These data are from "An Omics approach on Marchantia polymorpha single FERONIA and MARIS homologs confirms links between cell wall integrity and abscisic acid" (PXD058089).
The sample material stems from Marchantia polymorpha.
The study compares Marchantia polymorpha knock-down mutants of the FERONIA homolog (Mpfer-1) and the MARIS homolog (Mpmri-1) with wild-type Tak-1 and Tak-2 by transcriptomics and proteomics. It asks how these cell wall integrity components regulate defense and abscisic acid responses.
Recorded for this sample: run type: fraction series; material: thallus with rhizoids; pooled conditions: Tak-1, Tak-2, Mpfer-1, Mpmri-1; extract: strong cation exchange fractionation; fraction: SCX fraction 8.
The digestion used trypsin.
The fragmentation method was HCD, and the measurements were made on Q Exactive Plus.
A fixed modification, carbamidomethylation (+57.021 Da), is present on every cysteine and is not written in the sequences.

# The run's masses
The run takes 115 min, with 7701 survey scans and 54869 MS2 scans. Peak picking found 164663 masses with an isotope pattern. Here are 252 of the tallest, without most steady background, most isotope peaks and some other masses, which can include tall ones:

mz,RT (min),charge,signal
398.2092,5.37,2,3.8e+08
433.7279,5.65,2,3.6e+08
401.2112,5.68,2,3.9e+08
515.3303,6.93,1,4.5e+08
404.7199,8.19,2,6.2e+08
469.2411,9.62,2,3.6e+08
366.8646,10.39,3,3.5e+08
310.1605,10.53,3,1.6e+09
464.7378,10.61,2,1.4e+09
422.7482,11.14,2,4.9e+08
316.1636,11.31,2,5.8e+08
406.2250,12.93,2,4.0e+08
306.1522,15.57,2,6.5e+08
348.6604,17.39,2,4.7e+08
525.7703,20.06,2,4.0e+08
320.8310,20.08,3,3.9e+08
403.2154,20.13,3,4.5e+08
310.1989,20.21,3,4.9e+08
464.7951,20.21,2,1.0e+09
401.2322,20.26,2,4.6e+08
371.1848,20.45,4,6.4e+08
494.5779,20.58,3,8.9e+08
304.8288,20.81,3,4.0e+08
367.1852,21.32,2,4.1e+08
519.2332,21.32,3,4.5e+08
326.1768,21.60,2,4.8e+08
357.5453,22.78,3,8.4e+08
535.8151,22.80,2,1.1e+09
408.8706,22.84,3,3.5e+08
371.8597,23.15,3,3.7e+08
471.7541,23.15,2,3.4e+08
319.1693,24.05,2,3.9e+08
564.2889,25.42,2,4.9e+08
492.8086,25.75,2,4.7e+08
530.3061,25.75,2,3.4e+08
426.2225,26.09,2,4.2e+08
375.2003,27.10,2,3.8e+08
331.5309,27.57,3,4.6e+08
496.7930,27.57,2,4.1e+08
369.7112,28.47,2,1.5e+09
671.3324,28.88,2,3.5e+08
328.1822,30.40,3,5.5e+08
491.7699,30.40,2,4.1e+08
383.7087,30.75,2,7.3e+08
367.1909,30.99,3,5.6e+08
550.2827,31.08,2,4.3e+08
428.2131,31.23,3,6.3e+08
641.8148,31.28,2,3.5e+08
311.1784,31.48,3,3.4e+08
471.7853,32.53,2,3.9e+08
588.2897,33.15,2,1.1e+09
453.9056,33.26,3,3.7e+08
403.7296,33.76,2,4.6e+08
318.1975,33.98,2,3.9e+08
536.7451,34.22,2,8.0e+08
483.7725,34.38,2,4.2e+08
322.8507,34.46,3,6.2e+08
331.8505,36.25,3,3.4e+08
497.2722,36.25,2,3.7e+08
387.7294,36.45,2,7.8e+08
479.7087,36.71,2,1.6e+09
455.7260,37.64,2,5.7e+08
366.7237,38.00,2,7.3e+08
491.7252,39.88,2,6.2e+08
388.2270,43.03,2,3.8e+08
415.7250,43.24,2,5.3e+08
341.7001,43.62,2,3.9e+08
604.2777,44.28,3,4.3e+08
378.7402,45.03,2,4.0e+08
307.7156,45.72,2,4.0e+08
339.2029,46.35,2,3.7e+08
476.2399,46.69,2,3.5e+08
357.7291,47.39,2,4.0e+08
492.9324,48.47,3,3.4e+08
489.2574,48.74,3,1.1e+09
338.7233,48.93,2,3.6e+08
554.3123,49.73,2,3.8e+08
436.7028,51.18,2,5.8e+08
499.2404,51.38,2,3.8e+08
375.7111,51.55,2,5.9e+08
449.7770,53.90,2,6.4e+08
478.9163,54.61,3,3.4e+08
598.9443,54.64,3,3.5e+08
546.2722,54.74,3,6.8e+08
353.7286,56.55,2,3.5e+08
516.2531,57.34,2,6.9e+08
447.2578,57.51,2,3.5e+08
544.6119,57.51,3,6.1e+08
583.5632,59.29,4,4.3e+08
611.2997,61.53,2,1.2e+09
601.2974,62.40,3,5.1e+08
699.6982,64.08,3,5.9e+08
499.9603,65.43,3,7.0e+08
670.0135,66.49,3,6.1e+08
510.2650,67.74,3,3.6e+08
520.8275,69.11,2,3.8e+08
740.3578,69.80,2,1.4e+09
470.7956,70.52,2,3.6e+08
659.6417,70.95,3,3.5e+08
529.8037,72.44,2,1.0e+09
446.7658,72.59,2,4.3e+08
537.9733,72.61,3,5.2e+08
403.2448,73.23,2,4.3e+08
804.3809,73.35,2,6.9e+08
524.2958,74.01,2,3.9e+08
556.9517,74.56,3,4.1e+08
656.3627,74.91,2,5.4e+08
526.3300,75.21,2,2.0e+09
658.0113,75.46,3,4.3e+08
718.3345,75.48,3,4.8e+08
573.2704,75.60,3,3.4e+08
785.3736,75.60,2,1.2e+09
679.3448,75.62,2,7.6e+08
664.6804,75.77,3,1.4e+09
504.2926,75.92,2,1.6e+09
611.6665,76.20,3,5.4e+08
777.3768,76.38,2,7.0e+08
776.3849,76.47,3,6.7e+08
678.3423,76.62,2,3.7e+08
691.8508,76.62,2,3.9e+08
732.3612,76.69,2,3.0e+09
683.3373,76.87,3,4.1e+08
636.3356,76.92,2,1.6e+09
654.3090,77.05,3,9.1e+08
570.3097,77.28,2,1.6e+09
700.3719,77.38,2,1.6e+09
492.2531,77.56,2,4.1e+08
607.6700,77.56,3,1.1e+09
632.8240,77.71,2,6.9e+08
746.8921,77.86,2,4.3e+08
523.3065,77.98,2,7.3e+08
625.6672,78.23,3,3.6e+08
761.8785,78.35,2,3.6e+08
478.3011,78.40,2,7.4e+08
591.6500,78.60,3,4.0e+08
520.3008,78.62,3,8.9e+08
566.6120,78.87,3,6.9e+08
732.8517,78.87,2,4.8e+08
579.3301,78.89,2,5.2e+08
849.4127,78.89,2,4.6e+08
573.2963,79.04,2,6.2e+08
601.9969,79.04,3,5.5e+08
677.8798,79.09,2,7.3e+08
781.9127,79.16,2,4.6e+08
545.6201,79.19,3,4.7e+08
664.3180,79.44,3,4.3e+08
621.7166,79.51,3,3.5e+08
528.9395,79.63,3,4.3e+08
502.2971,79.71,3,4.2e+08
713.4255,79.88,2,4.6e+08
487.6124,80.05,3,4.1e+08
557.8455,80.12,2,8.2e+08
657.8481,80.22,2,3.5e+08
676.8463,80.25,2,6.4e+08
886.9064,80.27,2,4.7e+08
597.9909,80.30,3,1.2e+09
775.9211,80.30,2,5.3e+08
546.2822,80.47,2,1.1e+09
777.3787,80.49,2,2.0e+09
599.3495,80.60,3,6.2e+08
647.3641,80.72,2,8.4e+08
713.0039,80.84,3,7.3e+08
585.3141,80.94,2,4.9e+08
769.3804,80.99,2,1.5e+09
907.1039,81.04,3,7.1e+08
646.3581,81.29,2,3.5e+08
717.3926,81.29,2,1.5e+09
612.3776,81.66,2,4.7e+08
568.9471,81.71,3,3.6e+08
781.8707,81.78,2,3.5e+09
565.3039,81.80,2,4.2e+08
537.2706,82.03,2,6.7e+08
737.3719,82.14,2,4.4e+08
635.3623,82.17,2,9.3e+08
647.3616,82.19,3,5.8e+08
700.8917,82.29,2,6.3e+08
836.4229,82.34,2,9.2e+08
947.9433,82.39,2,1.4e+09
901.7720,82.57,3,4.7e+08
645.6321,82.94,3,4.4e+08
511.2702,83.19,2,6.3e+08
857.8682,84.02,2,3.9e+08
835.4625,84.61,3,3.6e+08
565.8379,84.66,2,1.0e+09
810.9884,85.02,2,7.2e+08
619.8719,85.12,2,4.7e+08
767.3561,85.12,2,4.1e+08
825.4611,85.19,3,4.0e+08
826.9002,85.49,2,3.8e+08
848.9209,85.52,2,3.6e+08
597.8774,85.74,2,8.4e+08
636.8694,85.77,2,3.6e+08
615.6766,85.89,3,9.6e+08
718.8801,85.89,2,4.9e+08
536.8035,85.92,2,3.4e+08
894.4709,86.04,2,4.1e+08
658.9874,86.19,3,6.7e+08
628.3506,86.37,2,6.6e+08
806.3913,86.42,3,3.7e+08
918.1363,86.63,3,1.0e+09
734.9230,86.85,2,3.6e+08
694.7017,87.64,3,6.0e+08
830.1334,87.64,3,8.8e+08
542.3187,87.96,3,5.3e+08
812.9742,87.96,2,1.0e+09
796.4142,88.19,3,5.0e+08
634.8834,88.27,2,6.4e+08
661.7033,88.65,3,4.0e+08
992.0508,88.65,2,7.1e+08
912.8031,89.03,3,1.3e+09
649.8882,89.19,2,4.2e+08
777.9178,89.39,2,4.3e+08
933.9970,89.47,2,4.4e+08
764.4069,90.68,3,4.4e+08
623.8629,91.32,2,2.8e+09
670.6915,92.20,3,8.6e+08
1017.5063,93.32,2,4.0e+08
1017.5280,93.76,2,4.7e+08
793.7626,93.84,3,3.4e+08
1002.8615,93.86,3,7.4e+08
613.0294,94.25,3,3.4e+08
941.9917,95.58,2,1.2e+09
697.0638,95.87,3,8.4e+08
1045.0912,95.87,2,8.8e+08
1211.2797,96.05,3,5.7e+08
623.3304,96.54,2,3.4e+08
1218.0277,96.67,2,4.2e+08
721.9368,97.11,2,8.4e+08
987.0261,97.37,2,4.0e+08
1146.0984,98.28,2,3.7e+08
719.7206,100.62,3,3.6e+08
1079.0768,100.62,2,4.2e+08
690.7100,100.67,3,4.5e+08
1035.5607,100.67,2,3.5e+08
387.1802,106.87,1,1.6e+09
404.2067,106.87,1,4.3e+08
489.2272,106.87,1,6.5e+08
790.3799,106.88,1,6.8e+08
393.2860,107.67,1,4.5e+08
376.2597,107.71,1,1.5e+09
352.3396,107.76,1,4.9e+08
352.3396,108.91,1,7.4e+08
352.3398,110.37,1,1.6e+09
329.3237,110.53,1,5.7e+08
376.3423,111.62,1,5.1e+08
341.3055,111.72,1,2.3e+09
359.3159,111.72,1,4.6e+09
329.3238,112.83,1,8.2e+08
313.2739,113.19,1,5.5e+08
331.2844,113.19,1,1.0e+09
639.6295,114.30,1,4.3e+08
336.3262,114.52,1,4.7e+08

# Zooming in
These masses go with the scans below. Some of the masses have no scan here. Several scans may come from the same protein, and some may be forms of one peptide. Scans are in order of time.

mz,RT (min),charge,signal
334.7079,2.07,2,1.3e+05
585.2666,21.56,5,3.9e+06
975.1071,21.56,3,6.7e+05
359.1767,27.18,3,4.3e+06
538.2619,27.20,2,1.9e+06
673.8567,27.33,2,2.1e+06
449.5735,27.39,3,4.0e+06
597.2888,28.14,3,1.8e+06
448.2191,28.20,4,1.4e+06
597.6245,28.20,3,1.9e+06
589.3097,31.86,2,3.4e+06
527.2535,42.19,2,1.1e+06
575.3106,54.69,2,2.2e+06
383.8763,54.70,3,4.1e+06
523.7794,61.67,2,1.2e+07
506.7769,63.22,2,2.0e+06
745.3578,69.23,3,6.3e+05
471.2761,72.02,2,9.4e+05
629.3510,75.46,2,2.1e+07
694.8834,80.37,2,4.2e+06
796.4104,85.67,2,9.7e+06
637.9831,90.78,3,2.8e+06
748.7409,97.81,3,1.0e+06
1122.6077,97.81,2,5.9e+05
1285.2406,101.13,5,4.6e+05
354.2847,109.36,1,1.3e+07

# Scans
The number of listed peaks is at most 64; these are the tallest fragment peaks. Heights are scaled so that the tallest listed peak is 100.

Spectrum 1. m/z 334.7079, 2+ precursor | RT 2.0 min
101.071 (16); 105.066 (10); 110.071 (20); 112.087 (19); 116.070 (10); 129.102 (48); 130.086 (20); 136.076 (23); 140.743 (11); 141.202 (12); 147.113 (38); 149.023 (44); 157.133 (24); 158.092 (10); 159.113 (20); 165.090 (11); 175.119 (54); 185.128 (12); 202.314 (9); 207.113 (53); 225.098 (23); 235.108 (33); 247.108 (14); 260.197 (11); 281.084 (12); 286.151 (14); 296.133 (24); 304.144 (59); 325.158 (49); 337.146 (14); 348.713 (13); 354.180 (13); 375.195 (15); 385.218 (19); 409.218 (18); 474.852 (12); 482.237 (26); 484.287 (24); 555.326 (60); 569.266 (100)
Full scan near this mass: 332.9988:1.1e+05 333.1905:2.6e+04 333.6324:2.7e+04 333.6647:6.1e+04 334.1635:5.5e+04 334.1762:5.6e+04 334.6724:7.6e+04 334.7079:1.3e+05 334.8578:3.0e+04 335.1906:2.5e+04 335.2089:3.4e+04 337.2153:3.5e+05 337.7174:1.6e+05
Identified fragments: no ion series assigned
Peptide candidates: not identified

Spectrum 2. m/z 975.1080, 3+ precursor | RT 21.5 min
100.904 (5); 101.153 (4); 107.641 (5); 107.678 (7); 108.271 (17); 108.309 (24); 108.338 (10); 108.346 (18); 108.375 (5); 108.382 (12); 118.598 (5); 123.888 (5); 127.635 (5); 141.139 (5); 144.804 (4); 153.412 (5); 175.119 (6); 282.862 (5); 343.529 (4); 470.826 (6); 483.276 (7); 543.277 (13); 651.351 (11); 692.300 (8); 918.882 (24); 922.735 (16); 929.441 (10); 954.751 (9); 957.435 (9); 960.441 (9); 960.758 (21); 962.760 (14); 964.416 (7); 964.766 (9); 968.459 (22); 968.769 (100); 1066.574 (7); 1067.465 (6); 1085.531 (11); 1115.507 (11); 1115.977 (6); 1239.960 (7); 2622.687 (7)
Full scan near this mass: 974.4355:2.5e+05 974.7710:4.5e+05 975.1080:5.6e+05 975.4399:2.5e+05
Identified fragments: 175.12 -> y1; 929.44 -> y8; 543.28 -> y9++; 1115.51 -> y19++; 692.30 -> b5; 918.88 -> b15++; 968.77 -> p-NH3+++
Peptide candidates:
- YQREDEEQESSRPSDRPAESQQNR selected as M+2 - 60%
From: C3H1-type domain-containing protein (AXG93_2446s1180, A0A176W9I8), if the peptide is right

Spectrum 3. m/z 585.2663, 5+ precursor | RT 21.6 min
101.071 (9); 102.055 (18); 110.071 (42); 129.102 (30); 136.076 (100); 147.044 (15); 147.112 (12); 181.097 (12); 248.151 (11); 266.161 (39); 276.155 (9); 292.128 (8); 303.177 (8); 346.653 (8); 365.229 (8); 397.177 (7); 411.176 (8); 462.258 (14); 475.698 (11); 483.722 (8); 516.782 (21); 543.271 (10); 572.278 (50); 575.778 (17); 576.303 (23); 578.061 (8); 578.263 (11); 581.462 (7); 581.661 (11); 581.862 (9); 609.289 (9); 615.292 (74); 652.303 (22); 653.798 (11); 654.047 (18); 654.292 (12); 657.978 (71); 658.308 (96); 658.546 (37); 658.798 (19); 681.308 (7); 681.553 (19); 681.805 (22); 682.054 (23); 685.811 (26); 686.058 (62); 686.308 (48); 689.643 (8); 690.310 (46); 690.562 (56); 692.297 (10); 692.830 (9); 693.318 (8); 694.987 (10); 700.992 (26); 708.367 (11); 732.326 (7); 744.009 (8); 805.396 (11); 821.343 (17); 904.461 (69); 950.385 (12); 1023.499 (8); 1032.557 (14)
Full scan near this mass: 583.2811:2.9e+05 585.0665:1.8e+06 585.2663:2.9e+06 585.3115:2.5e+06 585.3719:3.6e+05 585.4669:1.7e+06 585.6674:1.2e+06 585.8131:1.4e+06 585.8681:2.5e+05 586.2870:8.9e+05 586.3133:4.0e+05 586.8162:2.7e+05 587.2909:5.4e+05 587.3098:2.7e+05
Identified fragments: 543.27 -> y9++; 692.83 -> y12++; 572.28 -> y15+++; 615.29 -> y16+++; 657.98 -> y17+++; 700.99 -> y18+++; 744.01 -> y19+++; 292.13 -> b2; 692.30 -> b5; 346.65 -> b5++; 821.34 -> b6; 411.18 -> b6++; 950.39 -> b7; 475.70 -> b7++; 805.40 -> y14-H2O++; 581.46 -> p-H2O^5; 581.66 -> p-NH3^5; 101.07 -> immonium Q; 102.06 -> immonium E; 136.08 -> immonium Y; 581.86 -> p-NH3^5 isotope; 658.31 -> y17+++ isotope
Peptide candidates:
- YQREDEEQESSRPSDRPAESQQNR selected as M+1 - 85%
From: C3H1-type domain-containing protein (AXG93_2446s1180, A0A176W9I8)

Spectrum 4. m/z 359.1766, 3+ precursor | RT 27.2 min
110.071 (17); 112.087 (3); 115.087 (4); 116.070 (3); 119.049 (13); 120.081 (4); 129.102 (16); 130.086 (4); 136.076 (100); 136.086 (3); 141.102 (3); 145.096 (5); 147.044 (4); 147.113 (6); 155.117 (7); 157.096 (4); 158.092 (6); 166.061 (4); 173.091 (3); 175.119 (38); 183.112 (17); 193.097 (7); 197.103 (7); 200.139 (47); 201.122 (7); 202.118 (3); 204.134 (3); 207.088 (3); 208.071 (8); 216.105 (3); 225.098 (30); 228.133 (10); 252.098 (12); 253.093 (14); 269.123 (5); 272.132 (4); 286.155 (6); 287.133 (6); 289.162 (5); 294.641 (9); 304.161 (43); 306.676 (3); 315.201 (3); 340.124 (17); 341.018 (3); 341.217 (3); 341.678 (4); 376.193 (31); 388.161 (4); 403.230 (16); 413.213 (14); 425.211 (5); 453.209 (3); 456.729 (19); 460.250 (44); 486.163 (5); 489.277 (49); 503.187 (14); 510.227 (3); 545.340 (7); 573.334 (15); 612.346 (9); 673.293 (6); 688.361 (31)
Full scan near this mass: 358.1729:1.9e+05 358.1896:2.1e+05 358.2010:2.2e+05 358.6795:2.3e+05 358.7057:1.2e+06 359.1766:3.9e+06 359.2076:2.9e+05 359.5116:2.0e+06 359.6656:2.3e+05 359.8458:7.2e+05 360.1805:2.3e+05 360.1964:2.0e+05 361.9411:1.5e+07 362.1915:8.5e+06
Identified fragments: 175.12 -> y1; 304.16 -> y2; 403.23 -> y3; 202.12 -> y3++; 460.25 -> y4; 573.33 -> y5; 688.36 -> y6; 413.21 -> y7++; 456.73 -> y8++; 388.16 -> b3; 503.19 -> b4; 252.10 -> b4++; 673.29 -> b6; 158.09 -> y1-NH3; 287.13 -> y2-NH3; 129.10 -> GV-CO internal; 157.10 -> GV internal; 197.10 -> SH-CO internal; 207.09 -> SH-H2O internal; 225.10 -> SH internal; 253.09 -> HD internal; 340.12 -> SHD internal; 453.21 -> SHDL internal; 110.07 -> immonium H; 112.09 -> immonium R-NH3; 136.08 -> immonium Y
Peptide candidates:
- YSHDLGVER - 99%
From: C3H1-type domain-containing protein (AXG93_2446s1180, A0A176W9I8)

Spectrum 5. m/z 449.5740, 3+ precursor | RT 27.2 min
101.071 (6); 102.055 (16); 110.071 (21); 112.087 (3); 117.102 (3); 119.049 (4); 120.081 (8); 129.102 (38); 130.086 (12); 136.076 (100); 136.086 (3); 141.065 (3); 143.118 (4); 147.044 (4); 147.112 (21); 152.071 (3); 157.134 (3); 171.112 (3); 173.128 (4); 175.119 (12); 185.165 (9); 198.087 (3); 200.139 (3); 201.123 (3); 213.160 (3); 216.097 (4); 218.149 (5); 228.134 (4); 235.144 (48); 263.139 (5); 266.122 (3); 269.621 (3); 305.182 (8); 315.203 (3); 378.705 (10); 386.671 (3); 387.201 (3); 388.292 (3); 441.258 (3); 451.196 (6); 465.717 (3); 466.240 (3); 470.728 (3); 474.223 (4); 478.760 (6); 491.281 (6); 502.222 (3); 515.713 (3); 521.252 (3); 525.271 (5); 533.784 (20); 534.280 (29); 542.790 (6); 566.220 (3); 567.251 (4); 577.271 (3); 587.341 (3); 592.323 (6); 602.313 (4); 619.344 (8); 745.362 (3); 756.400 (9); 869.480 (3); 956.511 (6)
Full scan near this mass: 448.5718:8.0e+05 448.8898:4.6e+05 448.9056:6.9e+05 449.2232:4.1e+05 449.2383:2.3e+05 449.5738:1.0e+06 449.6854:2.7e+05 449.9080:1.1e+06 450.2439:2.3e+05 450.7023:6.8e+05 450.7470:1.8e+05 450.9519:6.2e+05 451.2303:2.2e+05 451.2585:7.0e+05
Identified fragments: 147.11 -> y1; 218.15 -> y2; 305.18 -> y3; 491.28 -> y5; 619.34 -> y6; 756.40 -> y7; 378.71 -> y7++; 869.48 -> y8; 956.51 -> y9; 478.76 -> y9++; 542.79 -> y10++; 592.32 -> y11++; 263.14 -> b2; 129.10 -> y1-H2O; 130.09 -> y1-NH3; 200.14 -> y2-H2O; 201.12 -> y2-NH3; 602.31 -> y6-NH3; 533.78 -> y10-H2O++; 534.28 -> y10-NH3++; 235.14 -> a2; 198.09 -> QS-H2O internal; 216.10 -> QS internal; 228.13 -> VQ internal; 266.12 -> HQ internal; 466.24 -> QSLH internal; 101.07 -> immonium Q; 110.07 -> immonium H; 136.08 -> immonium Y
Peptide candidates:
- YVQSLHQSVSAK - 99%
From: C3H1-type domain-containing protein (AXG93_2446s1180, A0A176W9I8)

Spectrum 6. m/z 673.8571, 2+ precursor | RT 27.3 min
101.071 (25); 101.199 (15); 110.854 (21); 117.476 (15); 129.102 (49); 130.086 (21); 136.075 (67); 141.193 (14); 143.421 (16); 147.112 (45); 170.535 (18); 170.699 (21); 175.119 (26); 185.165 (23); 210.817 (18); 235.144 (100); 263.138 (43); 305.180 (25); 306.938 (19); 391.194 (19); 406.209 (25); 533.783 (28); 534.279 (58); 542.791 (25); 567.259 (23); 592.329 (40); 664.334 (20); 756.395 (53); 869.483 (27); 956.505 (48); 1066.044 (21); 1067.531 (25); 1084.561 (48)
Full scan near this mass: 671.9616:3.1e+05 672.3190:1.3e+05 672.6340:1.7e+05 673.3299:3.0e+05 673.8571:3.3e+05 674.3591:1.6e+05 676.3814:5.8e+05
Same neutral mass as scan 5, in a different charge state and at about the same time. Recurring here: that scan's b2, y1, y3, y7, y8, y9, y10++ and y11++.
Identified fragments: 147.11 -> y1; 305.18 -> y3; 756.40 -> y7; 869.48 -> y8; 956.51 -> y9; 1084.56 -> y10; 542.79 -> y10++; 592.33 -> y11++; 263.14 -> b2; 391.19 -> b3; 129.10 -> y1-H2O; 130.09 -> y1-NH3; 1067.53 -> y10-NH3; 533.78 -> y10-H2O++; 534.28 -> y10-NH3++; 235.14 -> a2; 101.07 -> immonium Q; 136.08 -> immonium Y
Peptide candidates:
- YVQSLHQSVSAK - 99%
From: C3H1-type domain-containing protein (AXG93_2446s1180, A0A176W9I8)

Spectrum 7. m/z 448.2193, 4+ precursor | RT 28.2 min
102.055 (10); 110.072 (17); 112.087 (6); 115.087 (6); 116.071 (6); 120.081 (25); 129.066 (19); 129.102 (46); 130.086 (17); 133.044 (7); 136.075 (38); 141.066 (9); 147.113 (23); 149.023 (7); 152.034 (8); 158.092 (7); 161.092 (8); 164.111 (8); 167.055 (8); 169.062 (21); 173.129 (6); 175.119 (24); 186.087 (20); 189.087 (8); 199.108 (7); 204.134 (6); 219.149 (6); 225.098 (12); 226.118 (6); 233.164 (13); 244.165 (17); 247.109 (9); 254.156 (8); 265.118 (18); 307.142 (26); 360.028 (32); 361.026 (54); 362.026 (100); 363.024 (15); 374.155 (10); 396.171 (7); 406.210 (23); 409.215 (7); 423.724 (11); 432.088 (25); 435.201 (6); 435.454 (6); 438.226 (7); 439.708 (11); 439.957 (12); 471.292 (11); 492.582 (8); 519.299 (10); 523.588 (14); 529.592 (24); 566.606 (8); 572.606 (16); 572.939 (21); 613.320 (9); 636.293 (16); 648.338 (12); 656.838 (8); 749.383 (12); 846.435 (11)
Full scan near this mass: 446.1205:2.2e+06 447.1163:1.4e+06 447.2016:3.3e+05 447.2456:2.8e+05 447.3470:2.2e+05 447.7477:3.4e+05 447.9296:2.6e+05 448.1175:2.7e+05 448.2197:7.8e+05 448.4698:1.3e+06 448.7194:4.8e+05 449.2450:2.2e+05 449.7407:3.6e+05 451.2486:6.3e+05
Identified fragments: 147.11 -> y1; 307.14 -> y2; 406.21 -> y3; 519.30 -> y4; 648.34 -> y5; 749.38 -> y6; 846.44 -> y7; 423.72 -> y7++; 613.32 -> y10++; 409.22 -> y10+++; 656.84 -> y11++; 438.23 -> y11+++; 492.58 -> y12+++; 186.09 -> b2; 636.29 -> b11++; 129.10 -> y1-H2O; 130.09 -> y1-NH3; 169.06 -> b2-NH3; 158.09 -> a2; 102.06 -> immonium E; 110.07 -> immonium H; 133.04 -> immonium C(cam); 136.08 -> immonium Y
Peptide candidates:
- GQEYSHNKPTEIVCK - 99%
From: C3H1-type domain-containing protein (AXG93_2446s1180, A0A176W9I8)

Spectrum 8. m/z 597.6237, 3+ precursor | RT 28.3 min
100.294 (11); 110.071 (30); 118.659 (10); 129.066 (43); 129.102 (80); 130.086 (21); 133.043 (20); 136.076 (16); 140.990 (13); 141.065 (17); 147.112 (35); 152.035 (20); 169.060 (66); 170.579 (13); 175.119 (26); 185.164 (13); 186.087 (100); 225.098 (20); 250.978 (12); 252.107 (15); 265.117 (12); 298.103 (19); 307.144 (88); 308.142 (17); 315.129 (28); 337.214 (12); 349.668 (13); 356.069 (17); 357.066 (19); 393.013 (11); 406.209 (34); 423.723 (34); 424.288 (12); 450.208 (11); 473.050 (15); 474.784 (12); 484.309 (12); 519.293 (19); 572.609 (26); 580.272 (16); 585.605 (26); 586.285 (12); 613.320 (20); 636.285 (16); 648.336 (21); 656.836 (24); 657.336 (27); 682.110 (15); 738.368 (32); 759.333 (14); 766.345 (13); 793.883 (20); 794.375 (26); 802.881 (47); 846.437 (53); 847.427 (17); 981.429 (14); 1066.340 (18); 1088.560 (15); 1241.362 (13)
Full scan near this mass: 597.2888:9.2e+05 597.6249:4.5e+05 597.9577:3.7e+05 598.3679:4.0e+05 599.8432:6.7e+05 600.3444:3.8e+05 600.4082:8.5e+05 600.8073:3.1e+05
Identified fragments: 147.11 -> y1; 307.14 -> y2; 406.21 -> y3; 519.29 -> y4; 648.34 -> y5; 846.44 -> y7; 423.72 -> y7++; 613.32 -> y10++; 656.84 -> y11++; 738.37 -> y12++; 802.88 -> y13++; 186.09 -> b2; 315.13 -> b3; 636.29 -> b11++; 129.10 -> y1-H2O; 130.09 -> y1-NH3; 793.88 -> y13-H2O++; 794.38 -> y13-NH3++; 169.06 -> b2-NH3; 298.10 -> b3-NH3; 225.10 -> SH internal; 252.11 -> HN internal; 110.07 -> immonium H; 133.04 -> immonium C(cam); 136.08 -> immonium Y; 657.34 -> y11++ isotope
Peptide candidates:
- GQEYSHNKPTEIVCK selected as M+1 - 99%
From: C3H1-type domain-containing protein (AXG93_2446s1180, A0A176W9I8)

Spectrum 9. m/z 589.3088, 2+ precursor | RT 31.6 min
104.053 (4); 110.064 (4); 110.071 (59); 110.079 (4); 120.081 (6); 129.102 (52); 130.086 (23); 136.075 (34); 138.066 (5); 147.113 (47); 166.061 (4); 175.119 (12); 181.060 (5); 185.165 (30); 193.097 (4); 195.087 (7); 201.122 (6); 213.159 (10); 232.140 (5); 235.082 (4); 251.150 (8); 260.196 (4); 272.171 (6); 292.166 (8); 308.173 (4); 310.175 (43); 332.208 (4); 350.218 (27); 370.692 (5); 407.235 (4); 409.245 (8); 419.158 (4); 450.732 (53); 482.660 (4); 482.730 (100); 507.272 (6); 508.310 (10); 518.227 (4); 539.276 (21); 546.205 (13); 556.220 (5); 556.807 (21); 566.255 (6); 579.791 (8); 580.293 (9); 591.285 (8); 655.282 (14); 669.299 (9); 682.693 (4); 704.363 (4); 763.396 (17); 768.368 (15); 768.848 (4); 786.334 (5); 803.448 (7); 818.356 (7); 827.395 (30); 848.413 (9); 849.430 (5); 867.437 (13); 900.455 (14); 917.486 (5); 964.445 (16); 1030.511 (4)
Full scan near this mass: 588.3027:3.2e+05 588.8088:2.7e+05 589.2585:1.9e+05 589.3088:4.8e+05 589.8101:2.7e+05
Identified fragments: no ion series assigned
Peptide candidates: no confident match

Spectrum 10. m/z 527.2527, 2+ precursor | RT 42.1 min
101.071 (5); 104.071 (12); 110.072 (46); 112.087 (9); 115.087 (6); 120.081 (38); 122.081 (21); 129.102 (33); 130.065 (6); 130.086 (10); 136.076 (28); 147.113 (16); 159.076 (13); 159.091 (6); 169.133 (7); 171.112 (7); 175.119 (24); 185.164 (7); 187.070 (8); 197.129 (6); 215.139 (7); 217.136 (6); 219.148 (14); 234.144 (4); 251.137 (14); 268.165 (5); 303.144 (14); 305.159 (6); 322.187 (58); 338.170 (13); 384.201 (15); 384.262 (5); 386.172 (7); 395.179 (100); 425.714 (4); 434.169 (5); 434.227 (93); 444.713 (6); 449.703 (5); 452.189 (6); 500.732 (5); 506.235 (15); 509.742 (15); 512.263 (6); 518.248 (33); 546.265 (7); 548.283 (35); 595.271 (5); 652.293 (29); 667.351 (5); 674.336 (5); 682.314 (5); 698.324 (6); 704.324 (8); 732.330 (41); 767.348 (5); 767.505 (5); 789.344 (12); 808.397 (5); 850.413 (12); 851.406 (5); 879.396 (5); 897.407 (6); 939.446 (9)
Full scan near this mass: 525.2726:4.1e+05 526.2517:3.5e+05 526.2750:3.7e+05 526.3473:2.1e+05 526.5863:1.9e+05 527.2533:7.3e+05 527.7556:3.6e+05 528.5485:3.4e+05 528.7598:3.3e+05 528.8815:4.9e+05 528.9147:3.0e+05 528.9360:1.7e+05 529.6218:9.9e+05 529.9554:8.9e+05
Identified fragments: no ion series assigned
Peptide candidates: no peptide assigned

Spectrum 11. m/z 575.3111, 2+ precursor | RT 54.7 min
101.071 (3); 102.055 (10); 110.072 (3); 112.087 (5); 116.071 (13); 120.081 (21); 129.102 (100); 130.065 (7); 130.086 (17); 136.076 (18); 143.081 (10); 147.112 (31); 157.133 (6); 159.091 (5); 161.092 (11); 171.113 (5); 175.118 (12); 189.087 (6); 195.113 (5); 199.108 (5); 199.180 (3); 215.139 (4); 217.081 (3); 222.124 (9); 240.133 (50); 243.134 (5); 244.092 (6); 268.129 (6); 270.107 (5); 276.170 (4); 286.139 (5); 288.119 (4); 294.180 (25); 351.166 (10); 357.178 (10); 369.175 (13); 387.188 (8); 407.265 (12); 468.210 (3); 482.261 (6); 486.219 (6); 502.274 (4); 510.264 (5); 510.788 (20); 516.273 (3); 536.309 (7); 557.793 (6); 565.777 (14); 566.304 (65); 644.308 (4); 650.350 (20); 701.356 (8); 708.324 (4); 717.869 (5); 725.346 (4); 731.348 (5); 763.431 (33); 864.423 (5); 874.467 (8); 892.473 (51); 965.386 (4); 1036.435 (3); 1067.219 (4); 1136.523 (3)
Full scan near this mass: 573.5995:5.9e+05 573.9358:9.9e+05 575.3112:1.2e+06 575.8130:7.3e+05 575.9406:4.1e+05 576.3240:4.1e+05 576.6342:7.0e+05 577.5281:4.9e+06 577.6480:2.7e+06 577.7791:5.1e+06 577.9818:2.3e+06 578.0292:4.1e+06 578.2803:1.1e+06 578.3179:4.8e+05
Identified fragments: 147.11 -> y1; 294.18 -> y2; 407.27 -> y3; 536.31 -> y4; 650.35 -> y5; 763.43 -> y6; 892.47 -> y7; 510.79 -> y8++; 387.19 -> b3; 129.10 -> y1-H2O; 130.09 -> y1-NH3; 276.17 -> y2-H2O; 874.47 -> y7-H2O; 502.27 -> y8-NH3++; 240.13 -> b2-H2O; 369.18 -> b3-H2O; 482.26 -> b4-H2O; 725.35 -> b6-H2O; 102.06 -> a1; 566.30 -> p-H2O++; 215.14 -> EL-CO internal; 243.13 -> EL internal; 244.09 -> NE internal; 357.18 -> ELN internal; 486.22 -> ELNE internal; 120.08 -> immonium F
Peptide candidates:
- EKELNELFK - 99%
From: C3H1-type domain-containing protein (AXG93_2446s1180, A0A176W9I8)

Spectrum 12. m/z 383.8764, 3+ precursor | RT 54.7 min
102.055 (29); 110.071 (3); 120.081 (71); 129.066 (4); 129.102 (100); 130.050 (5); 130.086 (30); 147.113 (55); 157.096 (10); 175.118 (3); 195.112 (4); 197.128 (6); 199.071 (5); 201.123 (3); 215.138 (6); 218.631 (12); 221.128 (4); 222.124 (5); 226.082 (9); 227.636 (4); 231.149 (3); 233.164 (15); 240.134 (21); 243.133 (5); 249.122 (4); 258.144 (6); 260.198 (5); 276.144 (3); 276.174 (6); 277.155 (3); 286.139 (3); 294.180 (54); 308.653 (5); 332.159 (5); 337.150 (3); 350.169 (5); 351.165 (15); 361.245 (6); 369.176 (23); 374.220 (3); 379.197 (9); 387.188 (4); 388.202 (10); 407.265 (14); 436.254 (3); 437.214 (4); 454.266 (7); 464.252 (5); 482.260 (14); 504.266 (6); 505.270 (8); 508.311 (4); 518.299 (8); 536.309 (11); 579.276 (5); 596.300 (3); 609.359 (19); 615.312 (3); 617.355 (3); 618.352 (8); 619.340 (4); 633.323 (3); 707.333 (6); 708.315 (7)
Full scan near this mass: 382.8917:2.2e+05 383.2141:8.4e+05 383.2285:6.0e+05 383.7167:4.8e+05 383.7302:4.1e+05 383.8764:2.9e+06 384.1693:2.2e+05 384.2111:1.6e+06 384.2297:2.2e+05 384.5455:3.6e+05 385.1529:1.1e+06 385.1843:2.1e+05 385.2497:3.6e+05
The same neutral mass as scan 11, at another charge and at about the same time. Recurring here: that scan's b3, y1, y2, y3 and y4.
Identified fragments: 147.11 -> y1; 294.18 -> y2; 407.27 -> y3; 536.31 -> y4; 258.14 -> b2; 387.19 -> b3; 129.10 -> y1-H2O; 130.09 -> y1-NH3; 277.16 -> y2-NH3; 518.30 -> y4-H2O; 633.32 -> y5-NH3; 240.13 -> b2-H2O; 369.18 -> b3-H2O; 482.26 -> b4-H2O; 596.30 -> b5-H2O; 102.06 -> a1; 215.14 -> EL-CO internal; 243.13 -> EL internal; 120.08 -> immonium F
Peptide candidates:
- EKELNELFK - 99%
From: C3H1-type domain-containing protein (AXG93_2446s1180, A0A176W9I8)

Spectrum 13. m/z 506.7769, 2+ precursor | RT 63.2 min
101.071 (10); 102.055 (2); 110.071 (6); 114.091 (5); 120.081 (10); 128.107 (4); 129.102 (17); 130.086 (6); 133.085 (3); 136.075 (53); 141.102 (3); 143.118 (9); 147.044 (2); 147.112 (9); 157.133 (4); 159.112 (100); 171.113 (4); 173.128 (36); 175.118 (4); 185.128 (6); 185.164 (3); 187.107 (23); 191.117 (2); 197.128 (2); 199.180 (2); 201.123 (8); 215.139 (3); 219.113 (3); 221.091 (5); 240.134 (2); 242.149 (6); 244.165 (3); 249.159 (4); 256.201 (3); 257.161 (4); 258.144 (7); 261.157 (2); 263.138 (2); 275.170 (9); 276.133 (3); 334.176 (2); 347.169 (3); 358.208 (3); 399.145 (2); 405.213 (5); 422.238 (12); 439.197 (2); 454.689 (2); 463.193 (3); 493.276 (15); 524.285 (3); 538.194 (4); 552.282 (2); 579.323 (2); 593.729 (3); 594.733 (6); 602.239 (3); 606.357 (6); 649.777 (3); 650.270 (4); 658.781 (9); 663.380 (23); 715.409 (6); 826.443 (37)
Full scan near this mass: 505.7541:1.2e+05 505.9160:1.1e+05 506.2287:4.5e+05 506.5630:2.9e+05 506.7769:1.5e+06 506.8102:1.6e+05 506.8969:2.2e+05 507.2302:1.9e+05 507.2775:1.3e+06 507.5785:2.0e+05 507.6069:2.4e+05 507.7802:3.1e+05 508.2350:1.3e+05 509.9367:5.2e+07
Identified fragments: 147.11 -> y1; 275.17 -> y2; 422.24 -> y3; 493.28 -> y4; 606.36 -> y5; 663.38 -> y6; 826.44 -> y7; 187.11 -> b2; 129.10 -> y1-H2O; 130.09 -> y1-NH3; 257.16 -> y2-H2O; 258.14 -> y2-NH3; 405.21 -> y3-NH3; 159.11 -> a2; 143.12 -> GI-CO internal; 157.13 -> IA-CO internal; 171.11 -> GI internal; 185.13 -> IA internal; 191.12 -> AF-CO internal; 219.11 -> AF internal; 221.09 -> YG internal; 242.15 -> GIA internal; 263.14 -> VY internal; 276.13 -> FQ internal; 334.18 -> YGI internal; 347.17 -> AFQ internal; 101.07 -> immonium Q; 120.08 -> immonium F; 136.08 -> immonium Y
Peptide candidates:
- SVYGIAFQK - 99%
From: Pre-mRNA processing factor 4 (PRP4)-like domain-containing protein (AXG93_3233s1000, A0A176WCK7)

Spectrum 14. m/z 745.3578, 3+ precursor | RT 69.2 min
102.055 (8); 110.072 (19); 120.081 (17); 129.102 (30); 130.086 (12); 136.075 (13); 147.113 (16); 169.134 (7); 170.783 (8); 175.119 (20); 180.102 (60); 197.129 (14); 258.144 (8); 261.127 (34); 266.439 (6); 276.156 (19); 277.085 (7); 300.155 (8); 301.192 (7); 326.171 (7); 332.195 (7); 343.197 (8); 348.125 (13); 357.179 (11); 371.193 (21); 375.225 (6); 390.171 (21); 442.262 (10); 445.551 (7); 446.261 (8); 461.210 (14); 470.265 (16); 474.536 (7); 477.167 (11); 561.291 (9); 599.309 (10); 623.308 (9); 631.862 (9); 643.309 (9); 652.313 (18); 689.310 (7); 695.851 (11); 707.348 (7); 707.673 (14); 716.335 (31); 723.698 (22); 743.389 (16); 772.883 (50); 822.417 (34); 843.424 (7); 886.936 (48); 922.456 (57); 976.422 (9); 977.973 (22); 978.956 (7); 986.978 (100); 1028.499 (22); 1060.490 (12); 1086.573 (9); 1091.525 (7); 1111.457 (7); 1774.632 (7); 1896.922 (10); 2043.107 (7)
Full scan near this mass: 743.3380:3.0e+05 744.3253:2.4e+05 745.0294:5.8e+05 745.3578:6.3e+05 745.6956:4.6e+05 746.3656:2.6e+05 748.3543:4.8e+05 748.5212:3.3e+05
Identified fragments: 175.12 -> y1; 743.39 -> y7; 652.31 -> y12++; 716.34 -> y13++; 772.88 -> y14++; 822.42 -> y15++; 886.94 -> y16++; 922.46 -> y17++; 986.98 -> y18++; 1060.49 -> y19++; 261.13 -> b2; 390.17 -> b3; 461.21 -> b4; 689.31 -> b6; 643.31 -> y12-H2O++; 977.97 -> y18-H2O++; 1028.50 -> y19-CH4SO++; 197.13 -> b2-CH4SO; 326.17 -> b3-CH4SO; 1896.92 -> b17-H2O; 723.70 -> p-CH4SO+++; 277.09 -> M[Oxidation]E internal; 300.16 -> AEV internal; 477.17 -> M[Oxidation]EAE internal; 102.06 -> immonium E
Peptide candidates:
- IM[Oxidation]EAEVIQMSNIDGNRPGSR selected as M+1 - 90%
From: ABC transporter domain-containing protein (AXG93_2376s1070, A0A176VC15)

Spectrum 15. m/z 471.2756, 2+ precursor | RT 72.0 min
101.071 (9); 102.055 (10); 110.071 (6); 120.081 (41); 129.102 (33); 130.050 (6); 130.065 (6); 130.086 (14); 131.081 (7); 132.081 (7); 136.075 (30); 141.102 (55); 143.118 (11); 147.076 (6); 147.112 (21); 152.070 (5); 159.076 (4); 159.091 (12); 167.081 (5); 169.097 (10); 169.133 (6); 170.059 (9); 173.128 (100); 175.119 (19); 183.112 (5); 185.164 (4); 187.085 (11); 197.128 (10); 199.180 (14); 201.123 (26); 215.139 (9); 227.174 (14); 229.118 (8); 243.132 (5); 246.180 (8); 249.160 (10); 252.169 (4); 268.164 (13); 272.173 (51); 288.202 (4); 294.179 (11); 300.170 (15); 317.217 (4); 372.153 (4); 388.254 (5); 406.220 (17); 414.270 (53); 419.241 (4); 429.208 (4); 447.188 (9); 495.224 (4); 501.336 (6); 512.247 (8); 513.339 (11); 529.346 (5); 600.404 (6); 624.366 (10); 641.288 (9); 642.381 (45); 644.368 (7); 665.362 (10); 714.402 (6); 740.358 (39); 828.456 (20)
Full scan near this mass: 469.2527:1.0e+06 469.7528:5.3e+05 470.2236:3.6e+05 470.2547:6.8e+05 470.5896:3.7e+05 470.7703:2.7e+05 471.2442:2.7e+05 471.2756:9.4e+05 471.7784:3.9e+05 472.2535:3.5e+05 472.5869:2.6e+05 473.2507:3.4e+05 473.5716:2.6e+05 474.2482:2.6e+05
Identified fragments: 147.11 -> y1; 246.18 -> y2; 317.22 -> y3; 414.27 -> y4; 513.34 -> y5; 642.38 -> y6; 828.46 -> y7; 300.17 -> b2; 429.21 -> b3; 129.10 -> y1-H2O; 130.09 -> y1-NH3; 624.37 -> y6-H2O; 406.22 -> y7-NH3++; 272.17 -> a2; 268.16 -> VPA internal; 512.25 -> WEVP internal; 102.06 -> immonium E; 159.09 -> immonium W
Peptide candidates:
- LWEVPAVK - 99%
From: Pre-mRNA processing factor 4 (PRP4)-like domain-containing protein (AXG93_3233s1000, A0A176WCK7)

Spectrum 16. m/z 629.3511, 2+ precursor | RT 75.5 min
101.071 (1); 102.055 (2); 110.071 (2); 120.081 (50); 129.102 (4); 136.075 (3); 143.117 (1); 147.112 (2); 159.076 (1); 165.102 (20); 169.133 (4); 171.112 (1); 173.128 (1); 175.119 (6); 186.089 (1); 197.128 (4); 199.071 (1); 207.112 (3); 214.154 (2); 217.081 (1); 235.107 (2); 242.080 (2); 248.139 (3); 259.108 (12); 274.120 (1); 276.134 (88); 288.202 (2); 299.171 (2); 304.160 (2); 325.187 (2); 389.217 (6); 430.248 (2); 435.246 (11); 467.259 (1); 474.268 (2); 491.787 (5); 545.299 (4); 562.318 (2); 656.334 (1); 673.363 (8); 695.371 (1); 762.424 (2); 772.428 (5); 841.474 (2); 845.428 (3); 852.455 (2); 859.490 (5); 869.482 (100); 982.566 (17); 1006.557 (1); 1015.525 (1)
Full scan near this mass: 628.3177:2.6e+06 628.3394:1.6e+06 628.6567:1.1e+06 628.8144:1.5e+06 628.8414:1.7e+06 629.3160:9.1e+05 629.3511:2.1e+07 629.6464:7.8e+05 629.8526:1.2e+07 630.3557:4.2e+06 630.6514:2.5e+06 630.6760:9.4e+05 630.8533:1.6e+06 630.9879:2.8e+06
Identified fragments: 175.12 -> y1; 304.16 -> y2; 474.27 -> y4; 545.30 -> y5; 673.36 -> y6; 772.43 -> y7; 869.48 -> y8; 435.25 -> y8++; 982.57 -> y9; 491.79 -> y9++; 276.13 -> b2; 389.22 -> b3; 656.33 -> y6-NH3; 852.46 -> y8-NH3; 259.11 -> b2-NH3; 248.14 -> a2; 143.12 -> AV-CO internal; 169.13 -> PV-CO internal; 171.11 -> AV internal; 197.13 -> PV internal; 299.17 -> VQA internal; 325.19 -> PVQ internal; 467.26 -> PVQAA internal; 101.07 -> immonium Q; 102.06 -> immonium E; 120.08 -> immonium F
Peptide candidates:
- FQIPVQAAVER - 99%
From: ABC transporter domain-containing protein (AXG93_2376s1070, A0A176VC15)

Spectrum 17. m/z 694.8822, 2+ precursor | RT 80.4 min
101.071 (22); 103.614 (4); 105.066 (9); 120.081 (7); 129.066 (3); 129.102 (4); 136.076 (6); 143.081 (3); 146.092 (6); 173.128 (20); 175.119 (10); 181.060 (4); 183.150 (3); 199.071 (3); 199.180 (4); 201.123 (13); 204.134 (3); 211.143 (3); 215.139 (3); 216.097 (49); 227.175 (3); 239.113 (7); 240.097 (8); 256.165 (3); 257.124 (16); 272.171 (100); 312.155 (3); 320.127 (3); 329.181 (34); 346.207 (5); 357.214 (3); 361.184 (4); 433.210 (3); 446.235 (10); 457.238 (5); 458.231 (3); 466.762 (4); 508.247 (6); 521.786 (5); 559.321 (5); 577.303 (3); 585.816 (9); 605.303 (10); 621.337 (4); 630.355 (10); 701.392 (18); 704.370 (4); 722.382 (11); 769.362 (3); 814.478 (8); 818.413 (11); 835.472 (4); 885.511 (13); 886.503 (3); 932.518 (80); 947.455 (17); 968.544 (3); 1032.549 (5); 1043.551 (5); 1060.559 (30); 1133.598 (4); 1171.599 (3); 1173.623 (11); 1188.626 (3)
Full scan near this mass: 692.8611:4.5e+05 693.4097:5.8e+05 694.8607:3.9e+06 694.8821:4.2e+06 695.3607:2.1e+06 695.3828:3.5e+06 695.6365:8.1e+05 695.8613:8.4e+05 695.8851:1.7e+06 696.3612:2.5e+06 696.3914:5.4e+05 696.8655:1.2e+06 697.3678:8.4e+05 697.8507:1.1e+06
Identified fragments: 175.12 -> y1; 361.18 -> y3; 508.25 -> y4; 621.34 -> y5; 722.38 -> y6; 835.47 -> y7; 932.52 -> y8; 466.76 -> y8++; 1060.56 -> y9; 1188.63 -> y10; 201.12 -> b2; 329.18 -> b3; 457.24 -> b4; 704.37 -> y6-H2O; 1043.55 -> y9-NH3; 521.79 -> y9-H2O++; 1171.60 -> y10-NH3; 585.82 -> y10-H2O++; 312.16 -> b3-NH3; 173.13 -> a2; 101.07 -> immonium Q; 120.08 -> immonium F
Peptide candidates:
- SLQQPITLFGER - 99%
From: Pre-mRNA processing factor 4 (PRP4)-like domain-containing protein (AXG93_3233s1000, A0A176WCK7)
Likely interfering peptide: SQLLENVFADPR [z=2] - 216.10 -> b2; 272.17 -> y2; 605.30 -> y5; 818.41 -> y7; 947.46 -> y8; 1173.62 -> y10

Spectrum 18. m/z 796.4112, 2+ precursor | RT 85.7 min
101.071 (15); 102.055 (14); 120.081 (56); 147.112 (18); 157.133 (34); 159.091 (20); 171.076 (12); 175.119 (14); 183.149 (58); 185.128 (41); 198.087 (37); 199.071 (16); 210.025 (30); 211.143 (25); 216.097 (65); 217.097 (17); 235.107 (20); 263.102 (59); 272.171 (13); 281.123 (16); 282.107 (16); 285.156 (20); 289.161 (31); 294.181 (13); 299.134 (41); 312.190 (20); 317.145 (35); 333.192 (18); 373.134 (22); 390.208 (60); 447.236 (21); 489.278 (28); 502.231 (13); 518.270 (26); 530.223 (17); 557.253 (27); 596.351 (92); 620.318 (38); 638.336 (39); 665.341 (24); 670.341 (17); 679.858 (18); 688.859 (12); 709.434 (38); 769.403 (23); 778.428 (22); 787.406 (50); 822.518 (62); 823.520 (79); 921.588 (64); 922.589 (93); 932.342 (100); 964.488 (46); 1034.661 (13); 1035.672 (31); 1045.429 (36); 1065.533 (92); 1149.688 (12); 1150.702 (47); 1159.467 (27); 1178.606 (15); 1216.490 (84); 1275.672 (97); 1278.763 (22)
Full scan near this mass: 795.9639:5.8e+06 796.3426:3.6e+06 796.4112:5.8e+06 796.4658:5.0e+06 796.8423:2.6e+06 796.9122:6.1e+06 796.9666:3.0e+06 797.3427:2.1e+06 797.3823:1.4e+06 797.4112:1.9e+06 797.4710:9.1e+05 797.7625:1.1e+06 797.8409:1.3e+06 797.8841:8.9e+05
Identified fragments: 147.11 -> y1; 333.19 -> y2; 447.24 -> y3; 518.27 -> y4; 665.34 -> y5; 778.43 -> y6; 964.49 -> y8; 1065.53 -> y9; 1178.61 -> y10; 1275.67 -> y11; 638.34 -> y11++; 688.86 -> y12++; 216.10 -> b2; 317.15 -> b3; 679.86 -> y12-H2O++; 198.09 -> b2-H2O; 199.07 -> b2-NH3; 299.13 -> b3-H2O; 101.07 -> a1; 787.41 -> p-H2O++; 294.18 -> TPI-H2O internal; 312.19 -> TPI internal; 102.06 -> immonium E; 120.08 -> immonium F; 159.09 -> immonium W
Peptide candidates:
- QSTPITGELFANWK - 98%
From: C3H1-type domain-containing protein (AXG93_2446s1180, A0A176W9I8)
Likely interfering peptide: ALEGADIVIIPAGVPR [z=2] - 175.12 -> y1; 185.13 -> b2; 272.17 -> y2; 557.25 -> b6; 596.35 -> y6; 670.34 -> b7; 709.43 -> y7; 769.40 -> b8; 822.52 -> y8; 921.59 -> y9

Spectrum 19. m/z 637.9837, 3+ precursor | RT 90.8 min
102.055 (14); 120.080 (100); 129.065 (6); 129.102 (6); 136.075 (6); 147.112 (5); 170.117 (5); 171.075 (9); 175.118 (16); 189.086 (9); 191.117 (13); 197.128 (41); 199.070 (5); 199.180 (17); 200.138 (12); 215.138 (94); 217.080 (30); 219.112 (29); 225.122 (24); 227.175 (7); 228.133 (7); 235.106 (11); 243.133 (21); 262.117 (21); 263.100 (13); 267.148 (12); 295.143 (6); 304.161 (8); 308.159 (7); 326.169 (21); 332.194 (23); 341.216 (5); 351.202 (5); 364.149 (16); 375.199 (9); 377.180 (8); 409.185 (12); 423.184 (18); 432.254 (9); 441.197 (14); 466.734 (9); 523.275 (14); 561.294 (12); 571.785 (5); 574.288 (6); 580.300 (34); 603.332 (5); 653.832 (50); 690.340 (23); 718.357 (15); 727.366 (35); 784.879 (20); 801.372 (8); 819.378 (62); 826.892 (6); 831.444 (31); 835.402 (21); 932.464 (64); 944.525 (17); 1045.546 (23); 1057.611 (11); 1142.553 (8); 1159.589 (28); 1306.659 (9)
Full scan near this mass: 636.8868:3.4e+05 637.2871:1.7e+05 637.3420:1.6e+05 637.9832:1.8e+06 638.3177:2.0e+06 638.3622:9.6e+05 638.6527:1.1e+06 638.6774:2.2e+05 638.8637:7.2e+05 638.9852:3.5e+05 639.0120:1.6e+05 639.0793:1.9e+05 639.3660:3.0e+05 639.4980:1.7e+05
Identified fragments: 175.12 -> y1; 304.16 -> y2; 432.25 -> y3; 561.29 -> y4; 690.34 -> y5; 819.38 -> y6; 932.46 -> y7; 466.73 -> y7++; 1045.55 -> y8; 523.28 -> y8++; 1159.59 -> y9; 580.30 -> y9++; 1306.66 -> y10; 653.83 -> y10++; 727.37 -> y11++; 784.88 -> y12++; 835.40 -> y13++; 243.13 -> b2; 801.37 -> y6-H2O; 1142.55 -> y9-NH3; 571.79 -> y9-NH3++; 718.36 -> y11-H2O++; 826.89 -> y13-NH3++; 225.12 -> b2-H2O; 326.17 -> b3-H2O; 441.20 -> b4-H2O; 102.06 -> a1; 215.14 -> a2; 189.09 -> TD-CO internal; 199.07 -> TD-H2O internal; 199.18 -> LL-CO internal; 200.14 -> NL-CO internal; 217.08 -> TD internal; 227.18 -> LL internal; 228.13 -> NL internal; 235.11 -> DF-CO internal; 262.12 -> FN internal; 263.10 -> DF internal; 267.15 -> FF-CO internal; 295.14 -> FF internal; 341.22 -> NLL internal; 364.15 -> TDF internal; 375.20 -> FNL internal; 409.19 -> FFN internal; 120.08 -> immonium F
Peptide candidates:
- ELTDFFNLLEEEKER - 99%
From: ABC transporter domain-containing protein (AXG93_2376s1070, A0A176VC15)
Likely interfering peptide: FALLIDDLEVK [z=2] - 147.11 -> y1; 219.11 -> b2; 332.19 -> b3; 603.33 -> y5; 831.44 -> y7; 944.53 -> y8; 1057.61 -> y9

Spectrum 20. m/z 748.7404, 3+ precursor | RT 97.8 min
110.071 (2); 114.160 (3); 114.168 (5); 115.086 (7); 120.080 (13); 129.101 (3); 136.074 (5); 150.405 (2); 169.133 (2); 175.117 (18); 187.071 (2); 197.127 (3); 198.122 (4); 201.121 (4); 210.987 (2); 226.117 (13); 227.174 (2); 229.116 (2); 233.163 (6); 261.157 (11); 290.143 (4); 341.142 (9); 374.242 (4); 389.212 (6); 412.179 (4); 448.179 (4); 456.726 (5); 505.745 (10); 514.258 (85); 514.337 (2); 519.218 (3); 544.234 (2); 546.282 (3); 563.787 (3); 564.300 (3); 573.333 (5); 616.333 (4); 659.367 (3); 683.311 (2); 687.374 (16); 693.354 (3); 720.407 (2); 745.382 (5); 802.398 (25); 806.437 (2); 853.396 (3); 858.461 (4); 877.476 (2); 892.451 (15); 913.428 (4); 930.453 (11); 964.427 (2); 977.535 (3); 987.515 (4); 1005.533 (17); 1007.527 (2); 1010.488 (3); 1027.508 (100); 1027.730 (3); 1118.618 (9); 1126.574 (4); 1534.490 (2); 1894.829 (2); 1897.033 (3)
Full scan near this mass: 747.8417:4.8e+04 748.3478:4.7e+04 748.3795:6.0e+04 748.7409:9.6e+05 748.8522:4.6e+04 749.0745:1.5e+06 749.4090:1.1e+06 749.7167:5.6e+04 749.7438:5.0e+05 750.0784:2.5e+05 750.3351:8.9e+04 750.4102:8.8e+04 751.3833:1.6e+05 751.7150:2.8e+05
Identified fragments: 175.12 -> y1; 290.14 -> y2; 389.21 -> y3; 616.33 -> y5; 687.37 -> y6; 802.40 -> y7; 930.45 -> y8; 1027.51 -> y9; 514.26 -> y9++; 1126.57 -> y10; 563.79 -> y10++; 261.16 -> b2; 374.24 -> b3; 573.33 -> b5; 720.41 -> b6; 892.45 -> b8; 1005.53 -> b9; 1118.62 -> b10; 913.43 -> y8-NH3; 456.73 -> y8-H2O++; 1010.49 -> y9-NH3; 505.75 -> y9-NH3++; 987.52 -> b9-H2O; 233.16 -> a2; 977.54 -> a9; 169.13 -> VP-CO internal; 187.07 -> DA internal; 197.13 -> VP internal; 198.12 -> PQ-CO internal; 201.12 -> DL-CO internal; 226.12 -> PQ internal; 227.17 -> LI internal; 229.12 -> DL internal; 341.14 -> PQD internal; 412.18 -> PQDA internal; 448.18 -> QFGD internal; 120.08 -> immonium F
Peptide candidates:
- FLIAQFGDLLVPQDANIVDR - 99%
From: Phosphatidylinositol-specific phospholipase C X domain-containing protein (Mp_7g03830, A0AAF6BVW3)

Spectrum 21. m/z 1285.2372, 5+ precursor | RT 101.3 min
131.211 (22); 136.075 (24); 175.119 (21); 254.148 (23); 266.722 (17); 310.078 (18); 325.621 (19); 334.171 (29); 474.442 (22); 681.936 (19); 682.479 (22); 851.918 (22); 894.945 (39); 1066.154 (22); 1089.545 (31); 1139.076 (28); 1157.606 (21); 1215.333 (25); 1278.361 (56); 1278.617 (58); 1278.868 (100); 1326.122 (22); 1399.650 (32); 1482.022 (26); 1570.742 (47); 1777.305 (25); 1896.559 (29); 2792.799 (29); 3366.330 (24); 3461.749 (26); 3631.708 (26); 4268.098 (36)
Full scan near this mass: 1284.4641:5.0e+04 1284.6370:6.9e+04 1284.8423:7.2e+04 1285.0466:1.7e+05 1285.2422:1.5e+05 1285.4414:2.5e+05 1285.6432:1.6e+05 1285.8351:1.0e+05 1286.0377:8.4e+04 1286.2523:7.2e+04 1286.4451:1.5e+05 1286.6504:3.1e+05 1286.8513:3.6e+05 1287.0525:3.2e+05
Identified fragments: no ion series assigned
Peptide candidates: not identified

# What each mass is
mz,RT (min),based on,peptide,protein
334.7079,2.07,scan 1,unlabelled,-
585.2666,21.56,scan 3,YQREDEEQESSRPSDRPAESQQNR selected as M+1,C3H1-type domain-containing protein (A0A176W9I8)
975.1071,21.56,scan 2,YQREDEEQESSRPSDRPAESQQNR selected as M+2 (uncertain),"C3H1-type domain-containing protein (A0A176W9I8), if the peptide is right"
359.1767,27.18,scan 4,YSHDLGVER,C3H1-type domain-containing protein (A0A176W9I8)
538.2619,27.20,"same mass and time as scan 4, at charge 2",YSHDLGVER,C3H1-type domain-containing protein (A0A176W9I8)
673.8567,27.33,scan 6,YVQSLHQSVSAK,C3H1-type domain-containing protein (A0A176W9I8)
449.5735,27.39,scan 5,YVQSLHQSVSAK,C3H1-type domain-containing protein (A0A176W9I8)
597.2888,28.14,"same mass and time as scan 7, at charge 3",GQEYSHNKPTEIVCK,C3H1-type domain-containing protein (A0A176W9I8)
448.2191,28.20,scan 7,GQEYSHNKPTEIVCK,C3H1-type domain-containing protein (A0A176W9I8)
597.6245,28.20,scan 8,GQEYSHNKPTEIVCK selected as M+1,C3H1-type domain-containing protein (A0A176W9I8)
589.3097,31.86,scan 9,unlabelled,-
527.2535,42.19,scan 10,unlabelled,-
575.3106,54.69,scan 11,EKELNELFK,C3H1-type domain-containing protein (A0A176W9I8)
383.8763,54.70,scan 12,EKELNELFK,C3H1-type domain-containing protein (A0A176W9I8)
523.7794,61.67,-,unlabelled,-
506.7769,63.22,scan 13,SVYGIAFQK,Pre-mRNA processing factor 4 (PRP4)-like domain-containing protein (A0A176WCK7)
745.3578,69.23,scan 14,IM[Oxidation]EAEVIQMSNIDGNRPGSR selected as M+1,ABC transporter domain-containing protein (A0A176VC15)
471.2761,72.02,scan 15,LWEVPAVK,Pre-mRNA processing factor 4 (PRP4)-like domain-containing protein (A0A176WCK7)
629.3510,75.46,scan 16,FQIPVQAAVER,ABC transporter domain-containing protein (A0A176VC15)
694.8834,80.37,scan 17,SLQQPITLFGER,Pre-mRNA processing factor 4 (PRP4)-like domain-containing protein (A0A176WCK7)
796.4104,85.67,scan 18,QSTPITGELFANWK,C3H1-type domain-containing protein (A0A176W9I8)
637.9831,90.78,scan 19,ELTDFFNLLEEEKER,ABC transporter domain-containing protein (A0A176VC15)
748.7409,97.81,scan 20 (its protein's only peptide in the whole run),FLIAQFGDLLVPQDANIVDR,Phosphatidylinositol-specific phospholipase C X domain-containing protein (A0AAF6BVW3) (rests on one peptide)
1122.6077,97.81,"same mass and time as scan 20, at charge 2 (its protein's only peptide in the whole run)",FLIAQFGDLLVPQDANIVDR,Phosphatidylinositol-specific phospholipase C X domain-containing protein (A0AAF6BVW3) (rests on one peptide)
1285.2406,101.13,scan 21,unlabelled,-
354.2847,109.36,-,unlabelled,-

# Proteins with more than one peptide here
- Scans 3, 4, 5, 6, 7, 8, 11, 12 and 18: 6 peptides of C3H1-type domain-containing protein (AXG93_2446s1180, A0A176W9I8). These scans cover residues 45-56, 112-120, 155-163, 197-211, 277-290 and 337-360 of its 411 residues. Scan 2 may belong here too.
- Scans 13, 15 and 17: 3 peptides of Pre-mRNA processing factor 4 (PRP4)-like domain-containing protein (AXG93_3233s1000, A0A176WCK7). These scans cover residues 155-166, 317-324 and 426-434 of its 583 residues.
- Scans 14, 16 and 19: 3 peptides of ABC transporter domain-containing protein (AXG93_2376s1070, A0A176VC15). These scans cover residues 294-304, 934-948 and 1077-1096 of its 1101 residues.